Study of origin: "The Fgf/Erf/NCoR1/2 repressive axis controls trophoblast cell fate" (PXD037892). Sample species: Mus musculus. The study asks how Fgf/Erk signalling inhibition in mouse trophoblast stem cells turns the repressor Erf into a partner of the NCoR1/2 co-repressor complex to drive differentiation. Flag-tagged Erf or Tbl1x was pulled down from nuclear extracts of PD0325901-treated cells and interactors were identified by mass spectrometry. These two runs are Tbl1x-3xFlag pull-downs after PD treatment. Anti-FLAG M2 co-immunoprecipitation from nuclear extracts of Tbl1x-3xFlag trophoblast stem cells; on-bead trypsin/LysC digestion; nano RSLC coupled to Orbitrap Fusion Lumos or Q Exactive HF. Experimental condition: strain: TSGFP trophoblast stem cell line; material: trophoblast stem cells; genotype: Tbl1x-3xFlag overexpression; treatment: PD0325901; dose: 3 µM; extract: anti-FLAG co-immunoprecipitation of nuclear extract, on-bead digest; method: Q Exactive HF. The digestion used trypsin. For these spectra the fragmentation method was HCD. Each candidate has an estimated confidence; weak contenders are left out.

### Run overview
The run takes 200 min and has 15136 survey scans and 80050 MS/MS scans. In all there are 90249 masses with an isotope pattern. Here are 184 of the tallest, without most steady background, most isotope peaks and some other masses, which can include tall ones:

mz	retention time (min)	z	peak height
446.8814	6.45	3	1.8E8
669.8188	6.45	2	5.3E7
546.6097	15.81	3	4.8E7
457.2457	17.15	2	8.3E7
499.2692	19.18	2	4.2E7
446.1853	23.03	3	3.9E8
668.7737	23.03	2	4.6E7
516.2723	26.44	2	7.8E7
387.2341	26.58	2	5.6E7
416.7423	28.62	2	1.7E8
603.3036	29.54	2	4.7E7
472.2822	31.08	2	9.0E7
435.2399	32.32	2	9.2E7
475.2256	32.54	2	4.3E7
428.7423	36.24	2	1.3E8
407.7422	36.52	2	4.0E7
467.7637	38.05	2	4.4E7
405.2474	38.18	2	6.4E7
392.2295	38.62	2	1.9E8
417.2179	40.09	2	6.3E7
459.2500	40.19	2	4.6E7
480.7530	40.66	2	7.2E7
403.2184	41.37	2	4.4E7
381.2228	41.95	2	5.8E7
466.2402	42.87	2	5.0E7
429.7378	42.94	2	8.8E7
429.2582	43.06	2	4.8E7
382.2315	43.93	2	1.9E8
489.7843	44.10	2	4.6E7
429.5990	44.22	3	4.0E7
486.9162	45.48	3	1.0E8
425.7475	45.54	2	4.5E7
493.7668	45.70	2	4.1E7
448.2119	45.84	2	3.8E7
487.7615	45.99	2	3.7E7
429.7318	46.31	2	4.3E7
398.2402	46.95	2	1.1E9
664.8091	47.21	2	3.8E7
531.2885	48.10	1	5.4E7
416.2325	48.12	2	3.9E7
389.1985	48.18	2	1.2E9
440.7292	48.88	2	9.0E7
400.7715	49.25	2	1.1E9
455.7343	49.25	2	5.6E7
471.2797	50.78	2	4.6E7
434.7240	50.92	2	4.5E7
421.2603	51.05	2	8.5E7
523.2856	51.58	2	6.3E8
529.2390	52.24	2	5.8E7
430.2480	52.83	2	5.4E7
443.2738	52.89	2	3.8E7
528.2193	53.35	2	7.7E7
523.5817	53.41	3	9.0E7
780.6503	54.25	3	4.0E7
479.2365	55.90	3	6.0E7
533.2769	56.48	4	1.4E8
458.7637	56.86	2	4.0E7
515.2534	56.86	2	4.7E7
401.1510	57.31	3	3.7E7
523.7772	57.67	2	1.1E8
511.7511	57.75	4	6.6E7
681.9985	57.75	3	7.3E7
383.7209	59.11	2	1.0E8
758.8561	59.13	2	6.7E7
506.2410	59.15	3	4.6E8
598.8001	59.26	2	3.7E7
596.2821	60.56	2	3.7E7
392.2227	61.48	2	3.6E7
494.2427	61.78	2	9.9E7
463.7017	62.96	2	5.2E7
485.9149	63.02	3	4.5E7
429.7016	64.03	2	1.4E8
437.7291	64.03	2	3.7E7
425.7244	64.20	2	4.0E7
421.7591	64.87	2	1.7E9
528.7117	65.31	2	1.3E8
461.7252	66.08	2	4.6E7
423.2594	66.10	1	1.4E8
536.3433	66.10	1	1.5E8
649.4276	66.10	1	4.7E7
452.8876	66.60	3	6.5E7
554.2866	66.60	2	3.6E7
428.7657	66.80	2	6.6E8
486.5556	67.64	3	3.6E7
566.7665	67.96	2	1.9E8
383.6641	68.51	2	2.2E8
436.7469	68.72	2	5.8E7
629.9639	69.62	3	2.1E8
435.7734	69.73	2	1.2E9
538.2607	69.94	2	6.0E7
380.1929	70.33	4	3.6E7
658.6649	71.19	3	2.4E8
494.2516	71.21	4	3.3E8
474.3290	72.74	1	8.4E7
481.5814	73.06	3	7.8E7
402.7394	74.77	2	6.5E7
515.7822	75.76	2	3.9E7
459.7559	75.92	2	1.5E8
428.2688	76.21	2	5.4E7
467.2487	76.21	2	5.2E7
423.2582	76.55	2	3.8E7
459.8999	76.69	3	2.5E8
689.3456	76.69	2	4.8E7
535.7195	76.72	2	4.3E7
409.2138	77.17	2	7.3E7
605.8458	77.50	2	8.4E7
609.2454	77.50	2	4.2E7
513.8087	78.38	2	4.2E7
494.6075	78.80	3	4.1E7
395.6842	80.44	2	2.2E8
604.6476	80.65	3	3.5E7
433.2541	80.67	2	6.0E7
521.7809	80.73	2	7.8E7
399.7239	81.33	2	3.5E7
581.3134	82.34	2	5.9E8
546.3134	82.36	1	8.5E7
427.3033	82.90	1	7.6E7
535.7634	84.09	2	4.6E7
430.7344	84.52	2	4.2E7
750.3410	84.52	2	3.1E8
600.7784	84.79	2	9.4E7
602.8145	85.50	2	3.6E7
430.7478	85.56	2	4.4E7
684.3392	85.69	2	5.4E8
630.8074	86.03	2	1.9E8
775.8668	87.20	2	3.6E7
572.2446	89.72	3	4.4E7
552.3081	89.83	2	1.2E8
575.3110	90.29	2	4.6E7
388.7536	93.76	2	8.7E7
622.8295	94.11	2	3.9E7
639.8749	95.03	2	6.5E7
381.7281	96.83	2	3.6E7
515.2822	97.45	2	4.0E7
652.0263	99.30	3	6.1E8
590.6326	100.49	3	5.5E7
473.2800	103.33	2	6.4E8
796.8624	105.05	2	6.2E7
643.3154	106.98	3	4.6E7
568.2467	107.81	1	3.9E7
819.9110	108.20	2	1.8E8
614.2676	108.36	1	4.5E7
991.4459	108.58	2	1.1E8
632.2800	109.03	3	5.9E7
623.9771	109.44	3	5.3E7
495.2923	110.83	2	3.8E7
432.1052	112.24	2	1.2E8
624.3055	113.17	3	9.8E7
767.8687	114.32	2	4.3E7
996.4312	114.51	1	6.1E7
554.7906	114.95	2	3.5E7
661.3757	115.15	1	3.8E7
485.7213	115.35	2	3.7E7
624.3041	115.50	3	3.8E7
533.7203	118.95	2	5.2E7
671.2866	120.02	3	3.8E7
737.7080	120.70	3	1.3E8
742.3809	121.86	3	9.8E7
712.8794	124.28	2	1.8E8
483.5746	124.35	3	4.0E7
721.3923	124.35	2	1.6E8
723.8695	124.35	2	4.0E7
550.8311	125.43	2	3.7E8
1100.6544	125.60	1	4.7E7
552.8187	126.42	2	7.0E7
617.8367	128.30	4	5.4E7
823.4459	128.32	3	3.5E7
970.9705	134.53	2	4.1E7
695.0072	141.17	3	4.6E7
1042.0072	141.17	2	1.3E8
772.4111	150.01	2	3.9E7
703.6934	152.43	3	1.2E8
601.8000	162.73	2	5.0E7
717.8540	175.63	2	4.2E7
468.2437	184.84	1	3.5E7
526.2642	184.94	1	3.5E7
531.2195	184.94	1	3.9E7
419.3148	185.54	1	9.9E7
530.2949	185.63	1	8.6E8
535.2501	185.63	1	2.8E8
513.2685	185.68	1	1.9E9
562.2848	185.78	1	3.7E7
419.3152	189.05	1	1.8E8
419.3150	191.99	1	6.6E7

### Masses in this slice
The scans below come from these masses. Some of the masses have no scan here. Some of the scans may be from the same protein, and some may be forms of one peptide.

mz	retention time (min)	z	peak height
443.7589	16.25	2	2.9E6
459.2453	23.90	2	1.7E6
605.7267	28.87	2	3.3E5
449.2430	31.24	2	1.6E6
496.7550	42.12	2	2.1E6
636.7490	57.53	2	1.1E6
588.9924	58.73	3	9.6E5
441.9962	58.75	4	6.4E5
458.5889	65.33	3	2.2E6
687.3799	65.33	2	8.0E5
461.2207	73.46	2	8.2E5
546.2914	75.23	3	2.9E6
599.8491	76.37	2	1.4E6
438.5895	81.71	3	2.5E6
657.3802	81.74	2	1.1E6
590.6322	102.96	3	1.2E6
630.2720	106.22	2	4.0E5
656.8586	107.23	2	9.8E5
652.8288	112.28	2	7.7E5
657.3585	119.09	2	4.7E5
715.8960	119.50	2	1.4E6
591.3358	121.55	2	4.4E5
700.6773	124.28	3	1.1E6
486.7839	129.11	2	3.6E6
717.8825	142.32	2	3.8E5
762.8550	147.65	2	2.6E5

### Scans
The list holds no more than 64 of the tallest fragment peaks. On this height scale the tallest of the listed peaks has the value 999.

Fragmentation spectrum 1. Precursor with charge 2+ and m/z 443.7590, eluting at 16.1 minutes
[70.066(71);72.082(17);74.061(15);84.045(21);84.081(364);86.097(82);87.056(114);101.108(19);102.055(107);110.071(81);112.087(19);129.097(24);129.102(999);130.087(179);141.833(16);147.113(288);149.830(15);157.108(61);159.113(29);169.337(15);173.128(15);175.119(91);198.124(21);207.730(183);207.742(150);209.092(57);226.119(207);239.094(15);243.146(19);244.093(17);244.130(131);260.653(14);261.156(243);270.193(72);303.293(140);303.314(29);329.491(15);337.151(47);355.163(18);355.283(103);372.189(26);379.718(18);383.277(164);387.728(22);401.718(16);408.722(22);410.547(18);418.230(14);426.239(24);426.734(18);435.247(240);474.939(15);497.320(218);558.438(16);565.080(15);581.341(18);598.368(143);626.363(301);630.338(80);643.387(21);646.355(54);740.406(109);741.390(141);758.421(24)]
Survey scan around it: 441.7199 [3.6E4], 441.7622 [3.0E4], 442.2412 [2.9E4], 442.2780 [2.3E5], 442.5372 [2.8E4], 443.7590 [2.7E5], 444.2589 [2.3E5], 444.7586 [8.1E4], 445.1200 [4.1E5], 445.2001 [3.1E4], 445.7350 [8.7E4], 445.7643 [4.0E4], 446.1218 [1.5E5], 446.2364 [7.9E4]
Possible identities: {"RLINENK": "firm, 98%"}
From: Kinesin-like protein KIF20B (Kif20b, Q80WE4)
Fragment annotation: 147.113 y1; 261.156 y2; 270.193 b2; 383.277 b3; 497.320 b4; 626.363 b5; 740.406 b6; 129.102 y1-H2O; 130.087 y1-NH3; 243.146 y2-H2O; 244.130 y2-NH3; 372.189 y3-H2O; 355.283 a3; 598.368 a5; 435.247 prec-NH3++; 84.045 E-H2O immonium; 84.081 K-NH3 immonium; 86.097 L/I immonium; 87.056 N immonium; 101.108 K immonium; 102.055 E immonium; 112.087 R-NH3 immonium

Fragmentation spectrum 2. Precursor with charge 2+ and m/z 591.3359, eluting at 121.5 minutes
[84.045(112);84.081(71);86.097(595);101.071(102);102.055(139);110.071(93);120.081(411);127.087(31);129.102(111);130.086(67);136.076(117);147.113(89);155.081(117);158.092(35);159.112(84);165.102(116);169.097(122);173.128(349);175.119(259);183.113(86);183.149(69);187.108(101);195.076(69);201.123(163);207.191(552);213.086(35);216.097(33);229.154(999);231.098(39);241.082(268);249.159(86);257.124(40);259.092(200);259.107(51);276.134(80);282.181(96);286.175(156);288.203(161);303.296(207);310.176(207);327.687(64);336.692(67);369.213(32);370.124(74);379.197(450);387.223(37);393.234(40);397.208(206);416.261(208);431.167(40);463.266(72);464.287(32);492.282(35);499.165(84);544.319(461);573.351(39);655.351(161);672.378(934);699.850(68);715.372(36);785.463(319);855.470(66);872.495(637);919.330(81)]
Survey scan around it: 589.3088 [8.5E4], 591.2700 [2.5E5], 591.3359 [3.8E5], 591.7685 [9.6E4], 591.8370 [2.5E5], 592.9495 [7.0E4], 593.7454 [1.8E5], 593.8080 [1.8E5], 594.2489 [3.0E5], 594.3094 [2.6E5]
Possible identities: {"[-17.0265]-QVVSLQQQLR": "firm, 99%"}
From: Kinesin-like protein KIF20B (Kif20b, Q80WE4)
Fragment annotation: 175.119 y1; 288.203 y2; 416.261 y3; 544.319 y4; 672.378 y5; 336.692 y5++; 785.463 y6; 393.234 y6++; 872.495 y7; 310.176 b3; 397.208 b4; 158.092 y1-NH3; 655.351 y5-NH3; 855.470 y7-NH3; 379.197 b4-H2O; 492.282 b5-H2O; 84.045 a1; 183.113 a2; 282.181 a3; 369.213 a4; 159.112 internal VS-CO; 169.097 internal VS-H2O; 173.128 internal SL-CO; 187.108 internal VS; 201.123 internal SL; 257.124 internal QQ; 286.175 internal VVS; 86.097 L/I immonium; 101.071 Q immonium

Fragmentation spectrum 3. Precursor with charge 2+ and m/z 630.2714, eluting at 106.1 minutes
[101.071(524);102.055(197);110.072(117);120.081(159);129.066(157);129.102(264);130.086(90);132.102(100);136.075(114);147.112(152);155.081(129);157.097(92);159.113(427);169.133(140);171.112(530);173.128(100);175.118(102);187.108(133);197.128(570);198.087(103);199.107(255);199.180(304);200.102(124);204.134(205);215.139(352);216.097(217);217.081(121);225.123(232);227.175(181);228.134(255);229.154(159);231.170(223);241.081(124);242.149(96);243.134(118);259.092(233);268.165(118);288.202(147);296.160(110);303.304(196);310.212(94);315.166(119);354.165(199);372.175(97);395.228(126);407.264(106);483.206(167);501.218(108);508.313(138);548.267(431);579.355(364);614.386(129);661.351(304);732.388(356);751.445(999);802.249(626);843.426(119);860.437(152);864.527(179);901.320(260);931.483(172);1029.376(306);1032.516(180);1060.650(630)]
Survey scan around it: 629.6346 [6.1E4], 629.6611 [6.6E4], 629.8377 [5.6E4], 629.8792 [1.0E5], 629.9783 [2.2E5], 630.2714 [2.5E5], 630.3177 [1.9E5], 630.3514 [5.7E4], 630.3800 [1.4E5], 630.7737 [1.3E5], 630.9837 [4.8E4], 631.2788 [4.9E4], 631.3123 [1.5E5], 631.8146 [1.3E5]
Possible identities: {"EHEAEGC[+45.9877]VQVL": "speculative, 25%"}
From: Kinesin-like protein KIF20B (Kif20b, Q80WE4), if the peptide is right
Fragment annotation: 132.102 y1; 231.170 y2; 802.249 b7; 901.320 b8; 1029.376 b9; 102.055 a1; 101.071 Q immonium; 110.072 H immonium

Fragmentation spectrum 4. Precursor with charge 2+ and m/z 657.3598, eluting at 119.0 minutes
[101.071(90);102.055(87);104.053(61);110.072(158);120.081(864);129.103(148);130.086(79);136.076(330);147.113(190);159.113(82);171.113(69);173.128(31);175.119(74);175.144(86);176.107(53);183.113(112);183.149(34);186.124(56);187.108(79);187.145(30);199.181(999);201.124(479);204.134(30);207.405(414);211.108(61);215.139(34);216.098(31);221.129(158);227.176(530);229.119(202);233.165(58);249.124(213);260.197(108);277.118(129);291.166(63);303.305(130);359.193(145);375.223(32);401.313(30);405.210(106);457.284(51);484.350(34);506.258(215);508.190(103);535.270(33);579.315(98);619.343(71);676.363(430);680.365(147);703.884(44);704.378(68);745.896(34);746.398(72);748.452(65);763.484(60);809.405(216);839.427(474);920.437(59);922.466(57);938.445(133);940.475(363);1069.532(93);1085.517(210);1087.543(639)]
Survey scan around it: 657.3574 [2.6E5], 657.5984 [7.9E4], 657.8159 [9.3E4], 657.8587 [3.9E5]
Possible identities: {"LIFTYGLTNSGK": "firm, 99%"}
From: Kinesin-like protein KIF20B (Kif20b, Q80WE4)
Fragment annotation: 147.113 y1; 204.134 y2; 291.166 y3; 405.210 y4; 506.258 y5; 619.343 y6; 676.363 y7; 839.427 y8; 940.475 y9; 1087.543 y10; 227.176 b2; 129.103 y1-H2O; 130.086 y1-NH3; 186.124 y2-H2O; 187.108 y2-NH3; 922.466 y9-H2O; 1069.532 y10-H2O; 535.270 y10-H2O++; 457.284 b4-H2O; 199.181 a2; 171.113 internal GL; 187.145 internal LT-CO; 215.139 internal LT; 216.098 internal TN; 221.129 internal FT-CO; 249.124 internal FT; 120.081 F immonium; 136.076 Y immonium
Likely co-fragmented peptide: EVFEETGFDIK/2 at m/z 657.32, with 229.119 b2; 260.197 y2; 375.223 y3; 579.315 y5; 680.365 y6; 809.405 y7; 938.445 y8; 1085.517 y9

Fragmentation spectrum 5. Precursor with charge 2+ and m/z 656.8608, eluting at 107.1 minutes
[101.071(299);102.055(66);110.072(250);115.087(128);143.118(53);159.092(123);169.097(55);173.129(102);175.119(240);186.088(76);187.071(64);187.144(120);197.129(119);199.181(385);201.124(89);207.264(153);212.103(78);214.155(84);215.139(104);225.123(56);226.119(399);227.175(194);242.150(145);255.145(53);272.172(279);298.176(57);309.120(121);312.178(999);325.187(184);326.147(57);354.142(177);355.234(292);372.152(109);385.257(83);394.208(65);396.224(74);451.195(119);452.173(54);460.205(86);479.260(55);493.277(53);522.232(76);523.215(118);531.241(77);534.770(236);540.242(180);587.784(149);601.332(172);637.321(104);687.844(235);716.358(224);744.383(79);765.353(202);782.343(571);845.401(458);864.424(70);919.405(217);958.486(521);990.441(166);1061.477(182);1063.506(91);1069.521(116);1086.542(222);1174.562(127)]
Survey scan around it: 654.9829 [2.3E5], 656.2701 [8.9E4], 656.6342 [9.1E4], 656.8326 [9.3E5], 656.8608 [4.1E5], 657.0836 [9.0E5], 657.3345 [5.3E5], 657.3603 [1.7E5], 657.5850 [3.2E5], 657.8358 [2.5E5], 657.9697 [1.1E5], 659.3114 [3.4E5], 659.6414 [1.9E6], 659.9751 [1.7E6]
Possible identities: {"ILQIEDSEIPR": "firm, 99%"}
From: Kinesin-like protein KIF20B (Kif20b, Q80WE4)
Fragment annotation: 175.119 y1; 272.172 y2; 385.257 y3; 601.332 y5; 716.358 y6; 845.401 y7; 958.486 y8; 1086.542 y9; 227.175 b2; 355.234 b3; 255.145 y2-NH3; 1069.521 y9-NH3; 534.770 y9-H2O++; 199.181 a2; 101.071 Q immonium; 102.055 E immonium

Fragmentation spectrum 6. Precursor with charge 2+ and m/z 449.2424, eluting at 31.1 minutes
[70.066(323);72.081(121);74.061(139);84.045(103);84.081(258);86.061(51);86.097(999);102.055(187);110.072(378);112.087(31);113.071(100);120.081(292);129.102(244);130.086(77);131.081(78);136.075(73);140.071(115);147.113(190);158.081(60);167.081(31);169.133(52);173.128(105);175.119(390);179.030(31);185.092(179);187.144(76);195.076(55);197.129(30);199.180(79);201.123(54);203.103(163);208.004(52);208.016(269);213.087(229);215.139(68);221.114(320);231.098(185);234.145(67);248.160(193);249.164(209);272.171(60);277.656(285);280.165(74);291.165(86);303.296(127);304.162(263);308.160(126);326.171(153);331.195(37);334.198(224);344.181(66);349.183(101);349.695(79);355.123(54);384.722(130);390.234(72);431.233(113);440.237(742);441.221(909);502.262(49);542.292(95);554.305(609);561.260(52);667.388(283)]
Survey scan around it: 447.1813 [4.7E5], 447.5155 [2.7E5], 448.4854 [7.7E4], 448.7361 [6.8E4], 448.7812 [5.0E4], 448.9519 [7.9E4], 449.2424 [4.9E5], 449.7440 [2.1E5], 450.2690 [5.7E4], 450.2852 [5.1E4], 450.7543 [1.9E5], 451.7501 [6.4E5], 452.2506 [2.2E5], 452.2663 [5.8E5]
Possible identities: {"ETLLHER": "firm, 99%"}
From: Kinesin-like protein KIF20B (Kif20b, Q80WE4)
Fragment annotation: 175.119 y1; 304.162 y2; 441.221 y3; 554.305 y4; 277.656 y4++; 667.388 y5; 334.198 y5++; 384.722 y6++; 231.098 b2; 344.181 b3; 213.087 b2-H2O; 326.171 b3-H2O; 102.055 a1; 203.103 a2; 440.237 prec-H2O++; 187.144 internal TL-CO; 197.129 internal TL-H2O; 215.139 internal TL; 74.061 T immonium; 84.045 E-H2O immonium; 86.097 L/I immonium; 110.072 H immonium; 112.087 R-NH3 immonium

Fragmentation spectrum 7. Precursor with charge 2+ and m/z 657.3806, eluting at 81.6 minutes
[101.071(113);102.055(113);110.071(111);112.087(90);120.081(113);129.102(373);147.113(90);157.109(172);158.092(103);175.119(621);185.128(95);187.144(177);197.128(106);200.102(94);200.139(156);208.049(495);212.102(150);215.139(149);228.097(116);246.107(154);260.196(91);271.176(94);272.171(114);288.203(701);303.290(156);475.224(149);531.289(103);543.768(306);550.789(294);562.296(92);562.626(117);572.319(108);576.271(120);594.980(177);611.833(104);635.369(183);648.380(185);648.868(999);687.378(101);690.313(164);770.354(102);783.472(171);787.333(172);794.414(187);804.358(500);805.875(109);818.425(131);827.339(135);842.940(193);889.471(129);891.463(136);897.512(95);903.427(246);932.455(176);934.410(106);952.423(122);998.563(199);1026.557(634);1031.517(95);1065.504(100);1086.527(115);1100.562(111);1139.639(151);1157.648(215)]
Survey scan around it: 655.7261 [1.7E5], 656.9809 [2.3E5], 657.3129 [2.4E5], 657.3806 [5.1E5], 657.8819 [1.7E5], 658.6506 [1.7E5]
Possible identities: {"RLLTIGENELR": "firm, 99%"}
From: Kinesin-like protein KIF20B (Kif20b, Q80WE4)
Fragment annotation: 175.119 y1; 288.203 y2; 531.289 y4; 1157.648 y10; 783.472 b7; 897.512 b8; 1026.557 b9; 1139.639 b10; 157.109 y1-H2O; 158.092 y1-NH3; 271.176 y2-NH3; 998.563 a9; 648.380 prec-H2O++; 648.868 prec-NH3++; 102.055 E immonium; 112.087 R-NH3 immonium

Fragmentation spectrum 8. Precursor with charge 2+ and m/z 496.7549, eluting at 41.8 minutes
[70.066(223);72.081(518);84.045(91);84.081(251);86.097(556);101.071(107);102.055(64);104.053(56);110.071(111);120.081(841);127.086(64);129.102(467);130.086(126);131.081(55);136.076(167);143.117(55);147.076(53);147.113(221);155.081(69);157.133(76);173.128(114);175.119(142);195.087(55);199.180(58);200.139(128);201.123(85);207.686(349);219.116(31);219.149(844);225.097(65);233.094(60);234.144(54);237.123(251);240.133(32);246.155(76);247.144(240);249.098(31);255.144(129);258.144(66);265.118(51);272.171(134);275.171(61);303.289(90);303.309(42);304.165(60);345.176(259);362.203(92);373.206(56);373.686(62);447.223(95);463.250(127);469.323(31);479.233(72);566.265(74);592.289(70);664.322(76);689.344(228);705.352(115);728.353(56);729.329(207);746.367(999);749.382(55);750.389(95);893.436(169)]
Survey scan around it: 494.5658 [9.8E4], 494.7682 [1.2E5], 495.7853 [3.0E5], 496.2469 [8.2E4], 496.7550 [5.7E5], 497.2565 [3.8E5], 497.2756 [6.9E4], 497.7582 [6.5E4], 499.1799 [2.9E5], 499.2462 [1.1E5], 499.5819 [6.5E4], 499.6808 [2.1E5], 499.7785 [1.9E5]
Possible identities: {"VFGPETSQK": "firm, 99%"}
From: Kinesin-like protein KIF20B (Kif20b, Q80WE4)
Fragment annotation: 147.113 y1; 275.171 y2; 362.203 y3; 463.250 y4; 592.289 y5; 689.344 y6; 345.176 y6++; 746.367 y7; 373.686 y7++; 893.436 y8; 447.223 y8++; 247.144 b2; 304.165 b3; 129.102 y1-H2O; 130.086 y1-NH3; 258.144 y2-NH3; 728.353 y7-H2O; 219.149 a2; 127.086 internal GP-CO; 155.081 internal GP; 70.066 P immonium; 72.081 V immonium; 84.045 E-H2O immonium; 84.081 K-NH3 immonium; 101.071 Q immonium; 102.055 E immonium; 120.081 F immonium

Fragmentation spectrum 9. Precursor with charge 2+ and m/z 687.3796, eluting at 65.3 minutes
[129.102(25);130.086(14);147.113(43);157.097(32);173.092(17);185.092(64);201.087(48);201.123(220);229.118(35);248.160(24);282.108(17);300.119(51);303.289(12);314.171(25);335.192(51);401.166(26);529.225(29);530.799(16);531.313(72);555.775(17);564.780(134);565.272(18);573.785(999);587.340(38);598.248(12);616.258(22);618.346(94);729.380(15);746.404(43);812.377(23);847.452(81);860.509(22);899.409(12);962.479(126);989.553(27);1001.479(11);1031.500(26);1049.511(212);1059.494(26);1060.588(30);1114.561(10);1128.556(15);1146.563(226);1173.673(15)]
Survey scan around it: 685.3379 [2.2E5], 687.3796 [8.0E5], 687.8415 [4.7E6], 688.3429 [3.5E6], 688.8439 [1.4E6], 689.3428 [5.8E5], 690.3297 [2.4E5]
Possible identities: {"AELAETKEELIK": "good, 90%"}
From: Kinesin-like protein KIF20B (Kif20b, Q80WE4)
Fragment annotation: 147.113 y1; 860.509 y7; 989.553 y8; 1060.588 y9; 530.799 y9++; 1173.673 y10; 587.340 y10++; 201.087 b2; 314.171 b3; 1001.479 b9; 1114.561 b10; 129.102 y1-H2O; 130.086 y1-NH3; 173.092 a2
Likely co-fragmented peptide: DIPSDTQSPVSTK/2 at m/z 687.84, with 229.118 b2; 248.160 y2; 335.192 y3; 531.313 y5; 618.346 y6; 746.404 y7; 847.452 y8; 962.479 y9; 1049.511 y10; 1146.563 y11

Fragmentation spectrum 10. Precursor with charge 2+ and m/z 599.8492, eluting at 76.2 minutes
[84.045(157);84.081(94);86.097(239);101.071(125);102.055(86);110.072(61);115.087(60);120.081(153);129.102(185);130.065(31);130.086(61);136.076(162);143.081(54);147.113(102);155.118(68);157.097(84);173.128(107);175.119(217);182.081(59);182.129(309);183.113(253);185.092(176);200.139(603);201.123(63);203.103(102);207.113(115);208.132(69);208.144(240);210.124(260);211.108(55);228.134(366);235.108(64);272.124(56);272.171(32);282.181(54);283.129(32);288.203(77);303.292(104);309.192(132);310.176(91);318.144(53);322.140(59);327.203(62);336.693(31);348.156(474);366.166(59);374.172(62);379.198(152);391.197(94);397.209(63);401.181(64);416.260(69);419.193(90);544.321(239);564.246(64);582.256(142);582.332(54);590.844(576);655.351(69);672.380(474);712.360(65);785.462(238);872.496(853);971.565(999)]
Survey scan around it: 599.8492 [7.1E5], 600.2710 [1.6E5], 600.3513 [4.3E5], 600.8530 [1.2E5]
Relative to scan 2, the neutral mass is about 17.03 Da heavier. The peaks in common include scan 2's y1, y2, y3, y4, y5, y5++, y6 and y7. Shifted by that mass: that scan's b3 to 327.203.
Possible identities: {"QVVSLQQQLR": "firm, 99%"}
From: Kinesin-like protein KIF20B (Kif20b, Q80WE4)
Fragment annotation: 175.119 y1; 288.203 y2; 416.260 y3; 544.321 y4; 672.380 y5; 336.693 y5++; 785.462 y6; 872.496 y7; 971.565 y8; 228.134 b2; 327.203 b3; 655.351 y5-NH3; 210.124 b2-H2O; 211.108 b2-NH3; 309.192 b3-H2O; 310.176 b3-NH3; 397.209 b4-NH3; 101.071 a1; 200.139 a2; 590.844 prec-H2O++; 173.128 internal SL-CO; 183.113 internal SL-H2O; 201.123 internal SL; 84.045 Q-NH3 immonium; 86.097 L/I immonium

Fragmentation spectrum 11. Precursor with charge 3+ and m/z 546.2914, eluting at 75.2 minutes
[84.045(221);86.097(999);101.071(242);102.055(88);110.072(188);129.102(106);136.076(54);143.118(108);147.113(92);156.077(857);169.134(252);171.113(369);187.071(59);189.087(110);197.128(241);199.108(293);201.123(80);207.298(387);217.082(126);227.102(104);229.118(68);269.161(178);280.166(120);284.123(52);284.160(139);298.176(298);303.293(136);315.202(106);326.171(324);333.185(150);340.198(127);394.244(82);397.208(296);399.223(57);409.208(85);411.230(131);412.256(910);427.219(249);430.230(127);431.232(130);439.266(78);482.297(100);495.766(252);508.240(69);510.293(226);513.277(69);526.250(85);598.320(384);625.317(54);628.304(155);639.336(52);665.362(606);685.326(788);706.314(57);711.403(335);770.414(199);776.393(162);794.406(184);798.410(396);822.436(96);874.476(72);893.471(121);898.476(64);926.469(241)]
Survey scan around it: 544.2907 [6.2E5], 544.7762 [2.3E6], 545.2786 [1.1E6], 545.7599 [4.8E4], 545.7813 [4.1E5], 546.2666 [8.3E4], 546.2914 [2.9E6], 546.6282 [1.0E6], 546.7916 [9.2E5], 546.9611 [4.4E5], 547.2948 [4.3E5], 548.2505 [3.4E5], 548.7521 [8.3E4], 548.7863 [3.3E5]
Possible identities: {"RLNEDGLQLGEPPAK": "firm, 99%"}
From: Kinesin-like protein KIF20B (Kif20b, Q80WE4)
Fragment annotation: 147.113 y1; 315.202 y3; 412.256 y4; 598.320 y6; 711.403 y7; 513.277 b4; 628.304 b5; 685.326 b6; 798.410 b7; 926.469 b8; 129.102 y1-H2O; 201.123 y2-NH3; 298.176 y3-NH3; 394.244 y4-H2O; 822.436 y8-NH3; 411.230 y8-H2O++; 770.414 a7; 898.476 a8; 284.123 internal GEP; 397.208 internal LGEP; 84.045 E-H2O immonium; 86.097 L/I immonium; 101.071 Q immonium; 102.055 E immonium

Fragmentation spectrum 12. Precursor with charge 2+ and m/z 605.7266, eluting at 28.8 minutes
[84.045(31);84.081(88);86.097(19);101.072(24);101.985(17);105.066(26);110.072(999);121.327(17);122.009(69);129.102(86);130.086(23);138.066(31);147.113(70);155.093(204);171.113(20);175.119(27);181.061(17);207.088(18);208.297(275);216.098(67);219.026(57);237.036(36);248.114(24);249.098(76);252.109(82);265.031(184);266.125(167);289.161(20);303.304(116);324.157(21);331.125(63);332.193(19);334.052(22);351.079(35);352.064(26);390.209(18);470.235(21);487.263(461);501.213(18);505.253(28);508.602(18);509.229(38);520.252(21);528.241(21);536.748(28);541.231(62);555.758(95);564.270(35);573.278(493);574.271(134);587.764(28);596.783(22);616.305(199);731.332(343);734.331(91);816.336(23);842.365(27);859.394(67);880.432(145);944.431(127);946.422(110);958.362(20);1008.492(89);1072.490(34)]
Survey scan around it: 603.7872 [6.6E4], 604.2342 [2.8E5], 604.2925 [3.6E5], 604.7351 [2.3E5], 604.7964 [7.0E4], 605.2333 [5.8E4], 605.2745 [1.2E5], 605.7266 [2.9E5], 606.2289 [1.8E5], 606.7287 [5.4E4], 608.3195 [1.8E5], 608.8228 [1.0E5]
Possible identities: {"C[+45.9877]DSQDEPTNR": "firm, 99%"}
From: Kinesin-like protein KIF20B (Kif20b, Q80WE4)
Fragment annotation: 175.119 y1; 289.161 y2; 390.209 y3; 487.263 y4; 616.305 y5; 731.332 y6; 859.394 y7; 946.422 y8; 265.031 b2; 352.064 b3; 470.235 y4-NH3; 842.365 y7-NH3; 334.052 b3-H2O; 122.009 a1; 237.036 a2; 331.125 internal DSQ; 84.045 E-H2O immonium; 101.072 Q immonium

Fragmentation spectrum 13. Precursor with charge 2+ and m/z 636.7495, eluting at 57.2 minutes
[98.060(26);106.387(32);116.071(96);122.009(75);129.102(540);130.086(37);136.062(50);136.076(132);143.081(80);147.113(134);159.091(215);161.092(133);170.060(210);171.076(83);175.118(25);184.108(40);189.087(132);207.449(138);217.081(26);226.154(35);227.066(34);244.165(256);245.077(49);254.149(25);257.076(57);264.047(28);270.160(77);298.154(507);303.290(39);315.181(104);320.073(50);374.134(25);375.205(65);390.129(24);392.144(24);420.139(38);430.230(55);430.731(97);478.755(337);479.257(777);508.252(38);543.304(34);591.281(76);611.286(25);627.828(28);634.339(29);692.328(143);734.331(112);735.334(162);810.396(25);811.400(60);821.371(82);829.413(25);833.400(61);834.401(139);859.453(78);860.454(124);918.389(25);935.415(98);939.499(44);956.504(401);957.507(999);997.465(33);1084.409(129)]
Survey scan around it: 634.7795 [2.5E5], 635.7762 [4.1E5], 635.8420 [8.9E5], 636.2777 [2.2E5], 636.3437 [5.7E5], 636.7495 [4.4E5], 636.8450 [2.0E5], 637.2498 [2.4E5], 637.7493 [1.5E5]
Possible identities: {"STC[+45.9877]NETSEMPK": "firm, 99%"}
From: Kinesin-like protein KIF20B (Kif20b, Q80WE4)
Fragment annotation: 147.113 y1; 244.165 y2; 375.205 y3; 591.281 y5; 692.328 y6; 821.371 y7; 935.415 y8; 1084.409 y9; 189.087 b2; 129.102 y1-H2O; 130.086 y1-NH3; 226.154 y2-H2O; 918.389 y8-NH3; 171.076 b2-H2O; 320.073 b3-H2O; 161.092 a2

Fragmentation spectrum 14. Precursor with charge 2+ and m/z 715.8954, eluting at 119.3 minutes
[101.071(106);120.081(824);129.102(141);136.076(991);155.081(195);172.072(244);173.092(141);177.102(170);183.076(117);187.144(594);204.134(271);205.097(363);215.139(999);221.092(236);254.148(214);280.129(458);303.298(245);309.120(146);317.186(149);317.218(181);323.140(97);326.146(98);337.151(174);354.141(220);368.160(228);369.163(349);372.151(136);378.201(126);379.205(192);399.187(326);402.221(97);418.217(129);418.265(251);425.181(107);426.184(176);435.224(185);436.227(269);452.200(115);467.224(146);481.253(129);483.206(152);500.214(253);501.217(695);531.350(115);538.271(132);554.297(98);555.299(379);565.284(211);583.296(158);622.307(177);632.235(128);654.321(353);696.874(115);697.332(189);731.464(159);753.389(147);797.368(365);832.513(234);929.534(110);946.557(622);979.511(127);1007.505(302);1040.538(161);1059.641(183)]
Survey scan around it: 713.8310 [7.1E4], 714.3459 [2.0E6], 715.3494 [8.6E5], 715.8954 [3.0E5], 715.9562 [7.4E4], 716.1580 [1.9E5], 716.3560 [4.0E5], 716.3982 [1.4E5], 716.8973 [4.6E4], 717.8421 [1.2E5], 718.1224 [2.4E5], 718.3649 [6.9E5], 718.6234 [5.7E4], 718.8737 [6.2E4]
Possible identities: {"EAGNINTSLLTLGK": "firm, 99%"}
From: Kinesin-like protein KIF20B (Kif20b, Q80WE4)
Fragment annotation: 204.134 y2; 317.218 y3; 418.265 y4; 531.350 y5; 731.464 y7; 832.513 y8; 946.557 y9; 1059.641 y10; 372.151 b4; 129.102 y1-H2O; 929.534 y9-NH3; 183.076 b2-H2O; 354.141 b4-H2O; 467.224 b5-H2O; 173.092 a2

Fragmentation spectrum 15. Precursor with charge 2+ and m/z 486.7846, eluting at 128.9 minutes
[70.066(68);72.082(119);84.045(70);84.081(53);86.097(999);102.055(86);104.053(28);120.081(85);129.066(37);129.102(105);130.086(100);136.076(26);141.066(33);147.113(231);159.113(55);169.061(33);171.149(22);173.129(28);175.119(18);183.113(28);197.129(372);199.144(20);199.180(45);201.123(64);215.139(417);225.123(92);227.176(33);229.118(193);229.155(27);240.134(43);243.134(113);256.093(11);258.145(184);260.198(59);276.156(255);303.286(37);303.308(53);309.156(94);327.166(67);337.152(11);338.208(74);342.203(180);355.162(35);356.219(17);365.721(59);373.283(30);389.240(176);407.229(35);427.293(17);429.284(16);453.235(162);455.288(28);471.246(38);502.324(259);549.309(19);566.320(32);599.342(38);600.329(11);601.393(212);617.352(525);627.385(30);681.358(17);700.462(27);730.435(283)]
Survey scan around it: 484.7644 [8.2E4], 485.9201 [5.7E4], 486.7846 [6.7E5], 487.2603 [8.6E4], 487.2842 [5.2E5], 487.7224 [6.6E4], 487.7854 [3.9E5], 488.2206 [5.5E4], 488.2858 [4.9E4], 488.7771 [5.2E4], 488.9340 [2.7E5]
Possible identities: {"ELLDLIEK": "firm, 99%"}
From: Kinesin-like protein KIF20B (Kif20b, Q80WE4)
Fragment annotation: 147.113 y1; 276.156 y2; 389.240 y3; 502.324 y4; 617.352 y5; 730.435 y6; 365.721 y6++; 243.134 b2; 356.219 b3; 471.246 b4; 129.102 y1-H2O; 130.086 y1-NH3; 258.145 y2-H2O; 599.342 y5-H2O; 600.329 y5-NH3; 225.123 b2-H2O; 338.208 b3-H2O; 453.235 b4-H2O; 566.320 b5-H2O; 102.055 a1; 215.139 a2; 199.180 internal LL-CO; 201.123 internal LD-CO; 227.176 internal LL; 229.118 internal LD; 342.203 internal LLD; 455.288 internal LLDL; 84.045 E-H2O immonium; 84.081 K-NH3 immonium; 86.097 L/I immonium

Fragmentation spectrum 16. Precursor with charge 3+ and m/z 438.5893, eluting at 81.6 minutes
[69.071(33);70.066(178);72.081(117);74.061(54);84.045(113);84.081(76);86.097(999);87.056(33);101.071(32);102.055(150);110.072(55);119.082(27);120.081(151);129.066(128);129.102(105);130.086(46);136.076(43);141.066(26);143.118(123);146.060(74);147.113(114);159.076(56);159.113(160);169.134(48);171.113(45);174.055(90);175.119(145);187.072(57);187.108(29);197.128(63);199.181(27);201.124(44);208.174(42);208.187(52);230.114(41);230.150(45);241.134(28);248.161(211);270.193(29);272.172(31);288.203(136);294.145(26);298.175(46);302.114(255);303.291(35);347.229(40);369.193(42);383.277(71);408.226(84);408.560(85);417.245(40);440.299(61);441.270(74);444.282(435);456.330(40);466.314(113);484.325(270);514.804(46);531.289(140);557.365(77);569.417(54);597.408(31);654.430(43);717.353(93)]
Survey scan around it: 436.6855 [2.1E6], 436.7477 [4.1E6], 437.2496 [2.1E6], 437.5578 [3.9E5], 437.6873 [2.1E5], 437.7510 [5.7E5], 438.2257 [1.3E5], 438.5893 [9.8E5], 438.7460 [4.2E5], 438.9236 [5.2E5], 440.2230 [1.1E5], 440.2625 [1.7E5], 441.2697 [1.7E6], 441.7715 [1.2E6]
The same neutral mass as scan 7, at another charge and at about the same time. The peaks in common include that scan's y1, y2 and y4.
Possible identities: {"RLLTIGENELR": "firm, 99%"}
From: Kinesin-like protein KIF20B (Kif20b, Q80WE4)
Fragment annotation: 175.119 y1; 288.203 y2; 417.245 y3; 531.289 y4; 717.353 y6; 270.193 b2; 383.277 b3; 484.325 b4; 597.408 b5; 654.430 b6; 466.314 b4-H2O; 456.330 a4; 569.417 a5; 74.061 T immonium; 84.045 E-H2O immonium; 86.097 L/I immonium; 87.056 N immonium; 102.055 E immonium

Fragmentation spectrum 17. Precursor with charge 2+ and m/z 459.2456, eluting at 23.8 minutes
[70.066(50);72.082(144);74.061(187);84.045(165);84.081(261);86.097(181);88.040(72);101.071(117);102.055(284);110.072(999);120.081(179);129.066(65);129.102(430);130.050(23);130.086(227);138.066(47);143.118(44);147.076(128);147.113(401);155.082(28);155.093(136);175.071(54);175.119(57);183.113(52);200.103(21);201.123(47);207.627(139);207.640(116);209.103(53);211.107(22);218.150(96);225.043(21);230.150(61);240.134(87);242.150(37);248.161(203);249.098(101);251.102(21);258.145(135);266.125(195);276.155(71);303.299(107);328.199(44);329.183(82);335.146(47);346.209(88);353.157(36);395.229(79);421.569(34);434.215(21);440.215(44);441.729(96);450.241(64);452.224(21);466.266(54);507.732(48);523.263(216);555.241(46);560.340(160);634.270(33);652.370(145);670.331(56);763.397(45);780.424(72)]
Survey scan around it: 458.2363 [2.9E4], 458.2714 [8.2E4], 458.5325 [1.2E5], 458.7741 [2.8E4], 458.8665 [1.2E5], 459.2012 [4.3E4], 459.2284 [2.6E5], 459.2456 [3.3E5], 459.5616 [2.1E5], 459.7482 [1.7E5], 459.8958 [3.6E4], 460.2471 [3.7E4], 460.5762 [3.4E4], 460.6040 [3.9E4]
Possible identities: {"HQSVAFTK": "firm, 99%"}
From: Kinesin-like protein KIF20B (Kif20b, Q80WE4)
Fragment annotation: 147.113 y1; 248.161 y2; 395.229 y3; 466.266 y4; 652.370 y6; 780.424 y7; 266.125 b2; 353.157 b3; 452.224 b4; 523.263 b5; 670.331 b6; 129.102 y1-H2O; 130.086 y1-NH3; 230.150 y2-H2O; 763.397 y7-NH3; 249.098 b2-NH3; 335.146 b3-H2O; 434.215 b4-H2O; 450.241 prec-H2O++; 240.134 internal SVA-H2O; 258.145 internal SVA; 72.082 V immonium; 74.061 T immonium; 84.045 Q-NH3 immonium; 84.081 K-NH3 immonium; 101.071 Q immonium; 110.072 H immonium; 120.081 F immonium

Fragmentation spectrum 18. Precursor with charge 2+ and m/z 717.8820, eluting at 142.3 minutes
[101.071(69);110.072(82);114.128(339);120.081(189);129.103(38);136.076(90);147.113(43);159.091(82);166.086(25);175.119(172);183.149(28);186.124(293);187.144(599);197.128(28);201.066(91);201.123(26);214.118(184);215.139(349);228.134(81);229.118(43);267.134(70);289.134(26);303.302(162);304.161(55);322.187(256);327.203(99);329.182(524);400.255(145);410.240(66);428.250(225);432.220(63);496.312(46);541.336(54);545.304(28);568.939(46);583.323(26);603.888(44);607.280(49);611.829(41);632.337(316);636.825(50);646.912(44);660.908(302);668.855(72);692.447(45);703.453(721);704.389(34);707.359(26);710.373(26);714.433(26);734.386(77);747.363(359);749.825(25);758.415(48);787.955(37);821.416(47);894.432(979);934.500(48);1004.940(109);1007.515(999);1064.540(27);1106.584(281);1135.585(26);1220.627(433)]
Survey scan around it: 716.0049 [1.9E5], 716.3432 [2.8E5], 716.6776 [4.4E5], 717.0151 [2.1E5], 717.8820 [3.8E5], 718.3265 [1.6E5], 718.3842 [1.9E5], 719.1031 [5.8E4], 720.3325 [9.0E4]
Possible identities: {"TLNVLFDSLQER": "firm, 99%"}
From: Kinesin-like protein KIF20B (Kif20b, Q80WE4)
Fragment annotation: 175.119 y1; 304.161 y2; 432.220 y3; 545.304 y4; 632.337 y5; 747.363 y6; 894.432 y7; 1007.515 y8; 1106.584 y9; 1220.627 y10; 215.139 b2; 329.182 b3; 428.250 b4; 541.336 b5; 197.128 b2-H2O; 410.240 b4-H2O; 187.144 a2; 400.255 a4; 186.124 internal NV-CO; 201.123 internal SL; 214.118 internal NV; 228.134 internal LN; 327.203 internal LNV; 101.071 Q immonium; 120.081 F immonium

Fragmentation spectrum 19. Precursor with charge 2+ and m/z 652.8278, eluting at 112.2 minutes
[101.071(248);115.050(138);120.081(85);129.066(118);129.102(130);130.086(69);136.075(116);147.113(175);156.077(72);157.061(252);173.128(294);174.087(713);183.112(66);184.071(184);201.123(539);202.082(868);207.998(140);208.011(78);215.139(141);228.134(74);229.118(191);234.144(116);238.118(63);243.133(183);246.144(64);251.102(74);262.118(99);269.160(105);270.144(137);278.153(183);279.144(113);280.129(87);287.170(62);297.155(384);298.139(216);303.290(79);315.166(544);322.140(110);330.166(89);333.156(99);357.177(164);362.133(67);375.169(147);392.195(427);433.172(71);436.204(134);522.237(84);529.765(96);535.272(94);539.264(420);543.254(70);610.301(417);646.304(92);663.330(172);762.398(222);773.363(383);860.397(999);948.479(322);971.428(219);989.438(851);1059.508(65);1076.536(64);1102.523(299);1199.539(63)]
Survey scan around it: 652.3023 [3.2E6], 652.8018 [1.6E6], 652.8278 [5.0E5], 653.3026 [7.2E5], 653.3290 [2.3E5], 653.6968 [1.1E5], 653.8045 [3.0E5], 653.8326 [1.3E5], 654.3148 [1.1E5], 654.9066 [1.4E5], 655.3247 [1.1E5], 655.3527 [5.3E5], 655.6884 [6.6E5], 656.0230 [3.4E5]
Possible identities: {"DLQWVQVSDSK": "firm, 99%"}
From: Kinesin-like protein KIF20B (Kif20b, Q80WE4)
Fragment annotation: 147.113 y1; 234.144 y2; 436.204 y4; 535.272 y5; 663.330 y6; 762.398 y7; 948.479 y8; 1076.536 y9; 229.118 b2; 357.177 b3; 543.254 b4; 129.102 y1-H2O; 130.086 y1-NH3; 646.304 y6-NH3; 1059.508 y9-NH3; 529.765 y9-H2O++; 201.123 a2; 101.071 Q immonium
Likely co-fragmented peptide: NSLESYAFNMK/2 at m/z 652.30, with 202.082 b2; 278.153 y2; 315.166 b3; 392.195 y3; 539.264 y4; 610.301 y5; 773.363 y6; 860.397 y7; 989.438 y8; 1102.523 y9

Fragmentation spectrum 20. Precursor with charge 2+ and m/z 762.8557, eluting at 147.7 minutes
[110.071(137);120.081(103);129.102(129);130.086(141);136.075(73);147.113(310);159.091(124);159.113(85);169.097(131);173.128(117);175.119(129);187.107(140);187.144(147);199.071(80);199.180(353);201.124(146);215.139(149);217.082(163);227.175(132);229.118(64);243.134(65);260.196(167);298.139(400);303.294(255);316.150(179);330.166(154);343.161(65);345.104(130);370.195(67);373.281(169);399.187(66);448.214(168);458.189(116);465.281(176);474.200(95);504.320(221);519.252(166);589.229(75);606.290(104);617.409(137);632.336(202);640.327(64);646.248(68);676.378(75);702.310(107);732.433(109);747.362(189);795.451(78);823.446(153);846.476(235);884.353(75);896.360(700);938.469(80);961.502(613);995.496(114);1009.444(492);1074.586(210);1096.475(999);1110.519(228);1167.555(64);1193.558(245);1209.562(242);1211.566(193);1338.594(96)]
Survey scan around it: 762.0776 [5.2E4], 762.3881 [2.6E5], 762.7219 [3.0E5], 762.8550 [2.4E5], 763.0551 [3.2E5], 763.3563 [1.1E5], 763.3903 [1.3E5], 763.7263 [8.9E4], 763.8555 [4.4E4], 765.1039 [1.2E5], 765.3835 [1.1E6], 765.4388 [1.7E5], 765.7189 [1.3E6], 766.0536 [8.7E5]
Possible identities: {"VSELSLC[+45.9877]DLAGSER": "firm, 99%"}
From: Kinesin-like protein KIF20B (Kif20b, Q80WE4)
Fragment annotation: 175.119 y1; 448.214 y4; 519.252 y5; 632.336 y6; 747.362 y7; 896.360 y8; 1009.444 y9; 1096.475 y10; 1209.562 y11; 1338.594 y12; 187.107 b2; 316.150 b3; 169.097 b2-H2O; 298.139 b3-H2O; 159.113 a2; 330.166 internal SEL

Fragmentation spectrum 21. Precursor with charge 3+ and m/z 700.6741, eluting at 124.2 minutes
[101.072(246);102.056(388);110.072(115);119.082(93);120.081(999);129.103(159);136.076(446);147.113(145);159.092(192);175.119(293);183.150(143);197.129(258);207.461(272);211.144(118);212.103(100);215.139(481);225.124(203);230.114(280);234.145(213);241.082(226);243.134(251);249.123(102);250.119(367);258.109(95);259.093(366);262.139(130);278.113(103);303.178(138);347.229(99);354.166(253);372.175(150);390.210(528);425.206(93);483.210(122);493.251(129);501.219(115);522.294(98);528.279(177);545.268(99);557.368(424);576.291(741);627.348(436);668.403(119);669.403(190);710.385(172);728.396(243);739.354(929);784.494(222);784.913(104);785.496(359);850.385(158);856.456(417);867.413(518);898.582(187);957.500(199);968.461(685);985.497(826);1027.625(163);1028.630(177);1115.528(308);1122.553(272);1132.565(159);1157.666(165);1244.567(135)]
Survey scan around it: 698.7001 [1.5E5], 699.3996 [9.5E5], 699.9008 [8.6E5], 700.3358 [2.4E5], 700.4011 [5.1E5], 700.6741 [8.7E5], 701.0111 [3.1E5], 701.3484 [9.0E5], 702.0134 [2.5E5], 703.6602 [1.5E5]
Possible identities: {"IREEVTQEFTQYWSQR": "firm, 99%"}
From: Kinesin-like protein KIF20B (Kif20b, Q80WE4)
Fragment annotation: 175.119 y1; 303.178 y2; 390.210 y3; 576.291 y4; 739.354 y5; 867.413 y6; 968.461 y7; 1115.528 y8; 1244.567 y9; 528.279 b4; 627.348 b5; 728.396 b6; 856.456 b7; 985.497 b8; 493.251 b8++; 1132.565 b9; 850.385 y6-NH3; 425.206 y6-H2O++; 710.385 b6-H2O; 957.500 a8; 212.103 internal TQ-H2O; 230.114 internal TQ; 241.082 internal EE-H2O; 249.123 internal FT; 258.109 internal QE; 259.093 internal EE; 101.072 Q immonium; 102.056 E immonium; 120.081 F immonium; 136.076 Y immonium; 159.092 W immonium

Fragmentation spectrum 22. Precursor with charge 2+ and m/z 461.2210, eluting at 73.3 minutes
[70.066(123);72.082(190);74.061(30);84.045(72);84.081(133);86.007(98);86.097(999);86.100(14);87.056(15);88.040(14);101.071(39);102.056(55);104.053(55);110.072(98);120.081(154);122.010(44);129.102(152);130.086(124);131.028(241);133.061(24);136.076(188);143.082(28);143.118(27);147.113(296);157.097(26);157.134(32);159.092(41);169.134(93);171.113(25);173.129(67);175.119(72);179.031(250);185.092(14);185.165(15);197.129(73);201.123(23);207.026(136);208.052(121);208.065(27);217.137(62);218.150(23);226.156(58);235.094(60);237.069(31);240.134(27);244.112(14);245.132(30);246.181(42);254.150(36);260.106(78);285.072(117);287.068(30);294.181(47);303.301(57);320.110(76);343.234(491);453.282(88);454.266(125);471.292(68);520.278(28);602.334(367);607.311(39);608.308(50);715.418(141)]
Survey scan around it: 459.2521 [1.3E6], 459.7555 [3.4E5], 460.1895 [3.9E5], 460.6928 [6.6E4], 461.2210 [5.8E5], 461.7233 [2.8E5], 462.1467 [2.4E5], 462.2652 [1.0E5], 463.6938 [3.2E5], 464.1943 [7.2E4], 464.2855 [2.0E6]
Possible identities: {"GC[+45.9877]IMQPVK": "firm, 99%"}
From: Kinesin-like protein KIF20B (Kif20b, Q80WE4)
Fragment annotation: 147.113 y1; 246.181 y2; 343.234 y3; 471.292 y4; 602.334 y5; 715.418 y6; 207.026 b2; 320.110 b3; 129.102 y1-H2O; 130.086 y1-NH3; 453.282 y4-H2O; 454.266 y4-NH3; 179.031 a2; 169.134 internal PV-CO; 197.129 internal PV; 217.137 internal IM-CO; 245.132 internal IM; 260.106 internal MQ; 70.066 P immonium; 72.082 V immonium; 84.045 Q-NH3 immonium; 84.081 K-NH3 immonium; 86.097 L/I immonium; 101.071 Q immonium; 104.053 M immonium

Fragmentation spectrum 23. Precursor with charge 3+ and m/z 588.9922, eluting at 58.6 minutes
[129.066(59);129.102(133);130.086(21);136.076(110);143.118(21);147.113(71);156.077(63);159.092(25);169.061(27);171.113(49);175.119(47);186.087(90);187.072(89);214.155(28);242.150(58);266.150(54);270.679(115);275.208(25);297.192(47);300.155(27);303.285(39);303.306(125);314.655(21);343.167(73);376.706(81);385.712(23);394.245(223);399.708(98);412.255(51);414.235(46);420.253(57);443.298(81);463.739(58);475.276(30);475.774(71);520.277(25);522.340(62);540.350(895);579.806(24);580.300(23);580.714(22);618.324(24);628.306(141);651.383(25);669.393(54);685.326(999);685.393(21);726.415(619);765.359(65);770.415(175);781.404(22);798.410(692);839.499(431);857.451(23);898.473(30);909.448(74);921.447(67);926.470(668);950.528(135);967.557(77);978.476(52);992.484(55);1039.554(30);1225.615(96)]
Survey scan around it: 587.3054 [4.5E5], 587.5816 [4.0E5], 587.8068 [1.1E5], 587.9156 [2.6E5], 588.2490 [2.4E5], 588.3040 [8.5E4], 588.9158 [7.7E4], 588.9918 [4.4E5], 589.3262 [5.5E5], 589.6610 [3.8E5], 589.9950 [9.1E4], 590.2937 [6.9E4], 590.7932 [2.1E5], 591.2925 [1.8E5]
Against scan 11, the neutral mass is about 128.10 Da heavier. Shared peaks include that scan's b5, b6, b7, b8 and y1. Shifted by that mass: that scan's y3 to 443.298 (y4 here), y4 to 540.350 (y5 here), y6 to 726.415 (y7 here), y7 to 839.499 (y8 here).
Possible identities: {"RLNEDGLQLGEPPAKK": "firm, 99%"}
From: Kinesin-like protein KIF20B (Kif20b, Q80WE4)
Fragment annotation: 147.113 y1; 275.208 y2; 443.298 y4; 540.350 y5; 270.679 y5++; 669.393 y6; 726.415 y7; 839.499 y8; 420.253 y8++; 967.557 y9; 628.306 b5; 314.655 b5++; 685.326 b6; 343.167 b6++; 798.410 b7; 399.708 b7++; 926.470 b8; 463.739 b8++; 1039.554 b9; 520.277 b9++; 1225.615 b11; 129.102 y1-H2O; 130.086 y1-NH3; 651.383 y6-H2O; 950.528 y9-NH3; 475.276 y9-H2O++; 909.448 b8-NH3; 770.415 a7; 898.473 a8; 143.118 internal GL-CO; 169.061 internal GE-H2O; 171.113 internal GL; 187.072 internal GE; 214.155 internal LQ-CO; 242.150 internal LQ; 266.150 internal PPA; 297.192 internal PAK; 300.155 internal LGE; 394.245 internal PPAK; 412.255 internal GLQL

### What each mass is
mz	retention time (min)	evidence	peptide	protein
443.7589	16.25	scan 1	RLINENK	Kif20b
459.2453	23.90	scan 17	HQSVAFTK	Kif20b
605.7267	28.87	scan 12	C[+45.9877]DSQDEPTNR	Kif20b
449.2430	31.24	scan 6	ETLLHER	Kif20b
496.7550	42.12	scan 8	VFGPETSQK	Kif20b
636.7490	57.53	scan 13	STC[+45.9877]NETSEMPK	Kif20b
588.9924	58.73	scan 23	RLNEDGLQLGEPPAKK	Kif20b
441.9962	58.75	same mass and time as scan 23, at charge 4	RLNEDGLQLGEPPAKK	Kif20b
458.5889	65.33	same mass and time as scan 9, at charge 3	AELAETKEELIK	Kif20b
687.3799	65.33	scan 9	AELAETKEELIK	Kif20b
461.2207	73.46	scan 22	GC[+45.9877]IMQPVK	Kif20b
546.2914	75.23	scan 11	RLNEDGLQLGEPPAK	Kif20b
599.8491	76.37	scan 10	QVVSLQQQLR	Kif20b
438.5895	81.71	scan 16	RLLTIGENELR	Kif20b
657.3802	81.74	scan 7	RLLTIGENELR	Kif20b
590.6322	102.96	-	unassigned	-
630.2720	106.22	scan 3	EHEAEGC[+45.9877]VQVL (only a guess)	Kif20b, if the peptide is right
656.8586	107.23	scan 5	ILQIEDSEIPR	Kif20b
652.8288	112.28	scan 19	DLQWVQVSDSK	Kif20b
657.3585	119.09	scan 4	LIFTYGLTNSGK	Kif20b
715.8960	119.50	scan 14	EAGNINTSLLTLGK	Kif20b
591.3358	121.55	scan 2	[-17.0265]-QVVSLQQQLR	Kif20b
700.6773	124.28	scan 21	IREEVTQEFTQYWSQR	Kif20b
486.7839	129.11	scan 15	ELLDLIEK	Kif20b
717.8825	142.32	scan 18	TLNVLFDSLQER	Kif20b
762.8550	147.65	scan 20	VSELSLC[+45.9877]DLAGSER	Kif20b

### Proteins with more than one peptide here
- Scans 1, 2, 4, 5, 6, 7, 8, 9, 10, 11, 12, 13, 14, 15, 16, 17, 18, 19, 20, 21, 22 and 23: 20 peptides of Kinesin-like protein KIF20B (Kif20b, Q80WE4). These scans cover residues 118-126, 131-138, 147-158, 175-186, 313-323, 335-342, 358-368, 372-385, 398-411, 573-580, 584-590, 599-614, 620-626, 647-656, 720-731, 763-773, 785-800, 842-852 and 864-873 of its 1774 residues. Scan 3 may belong here too.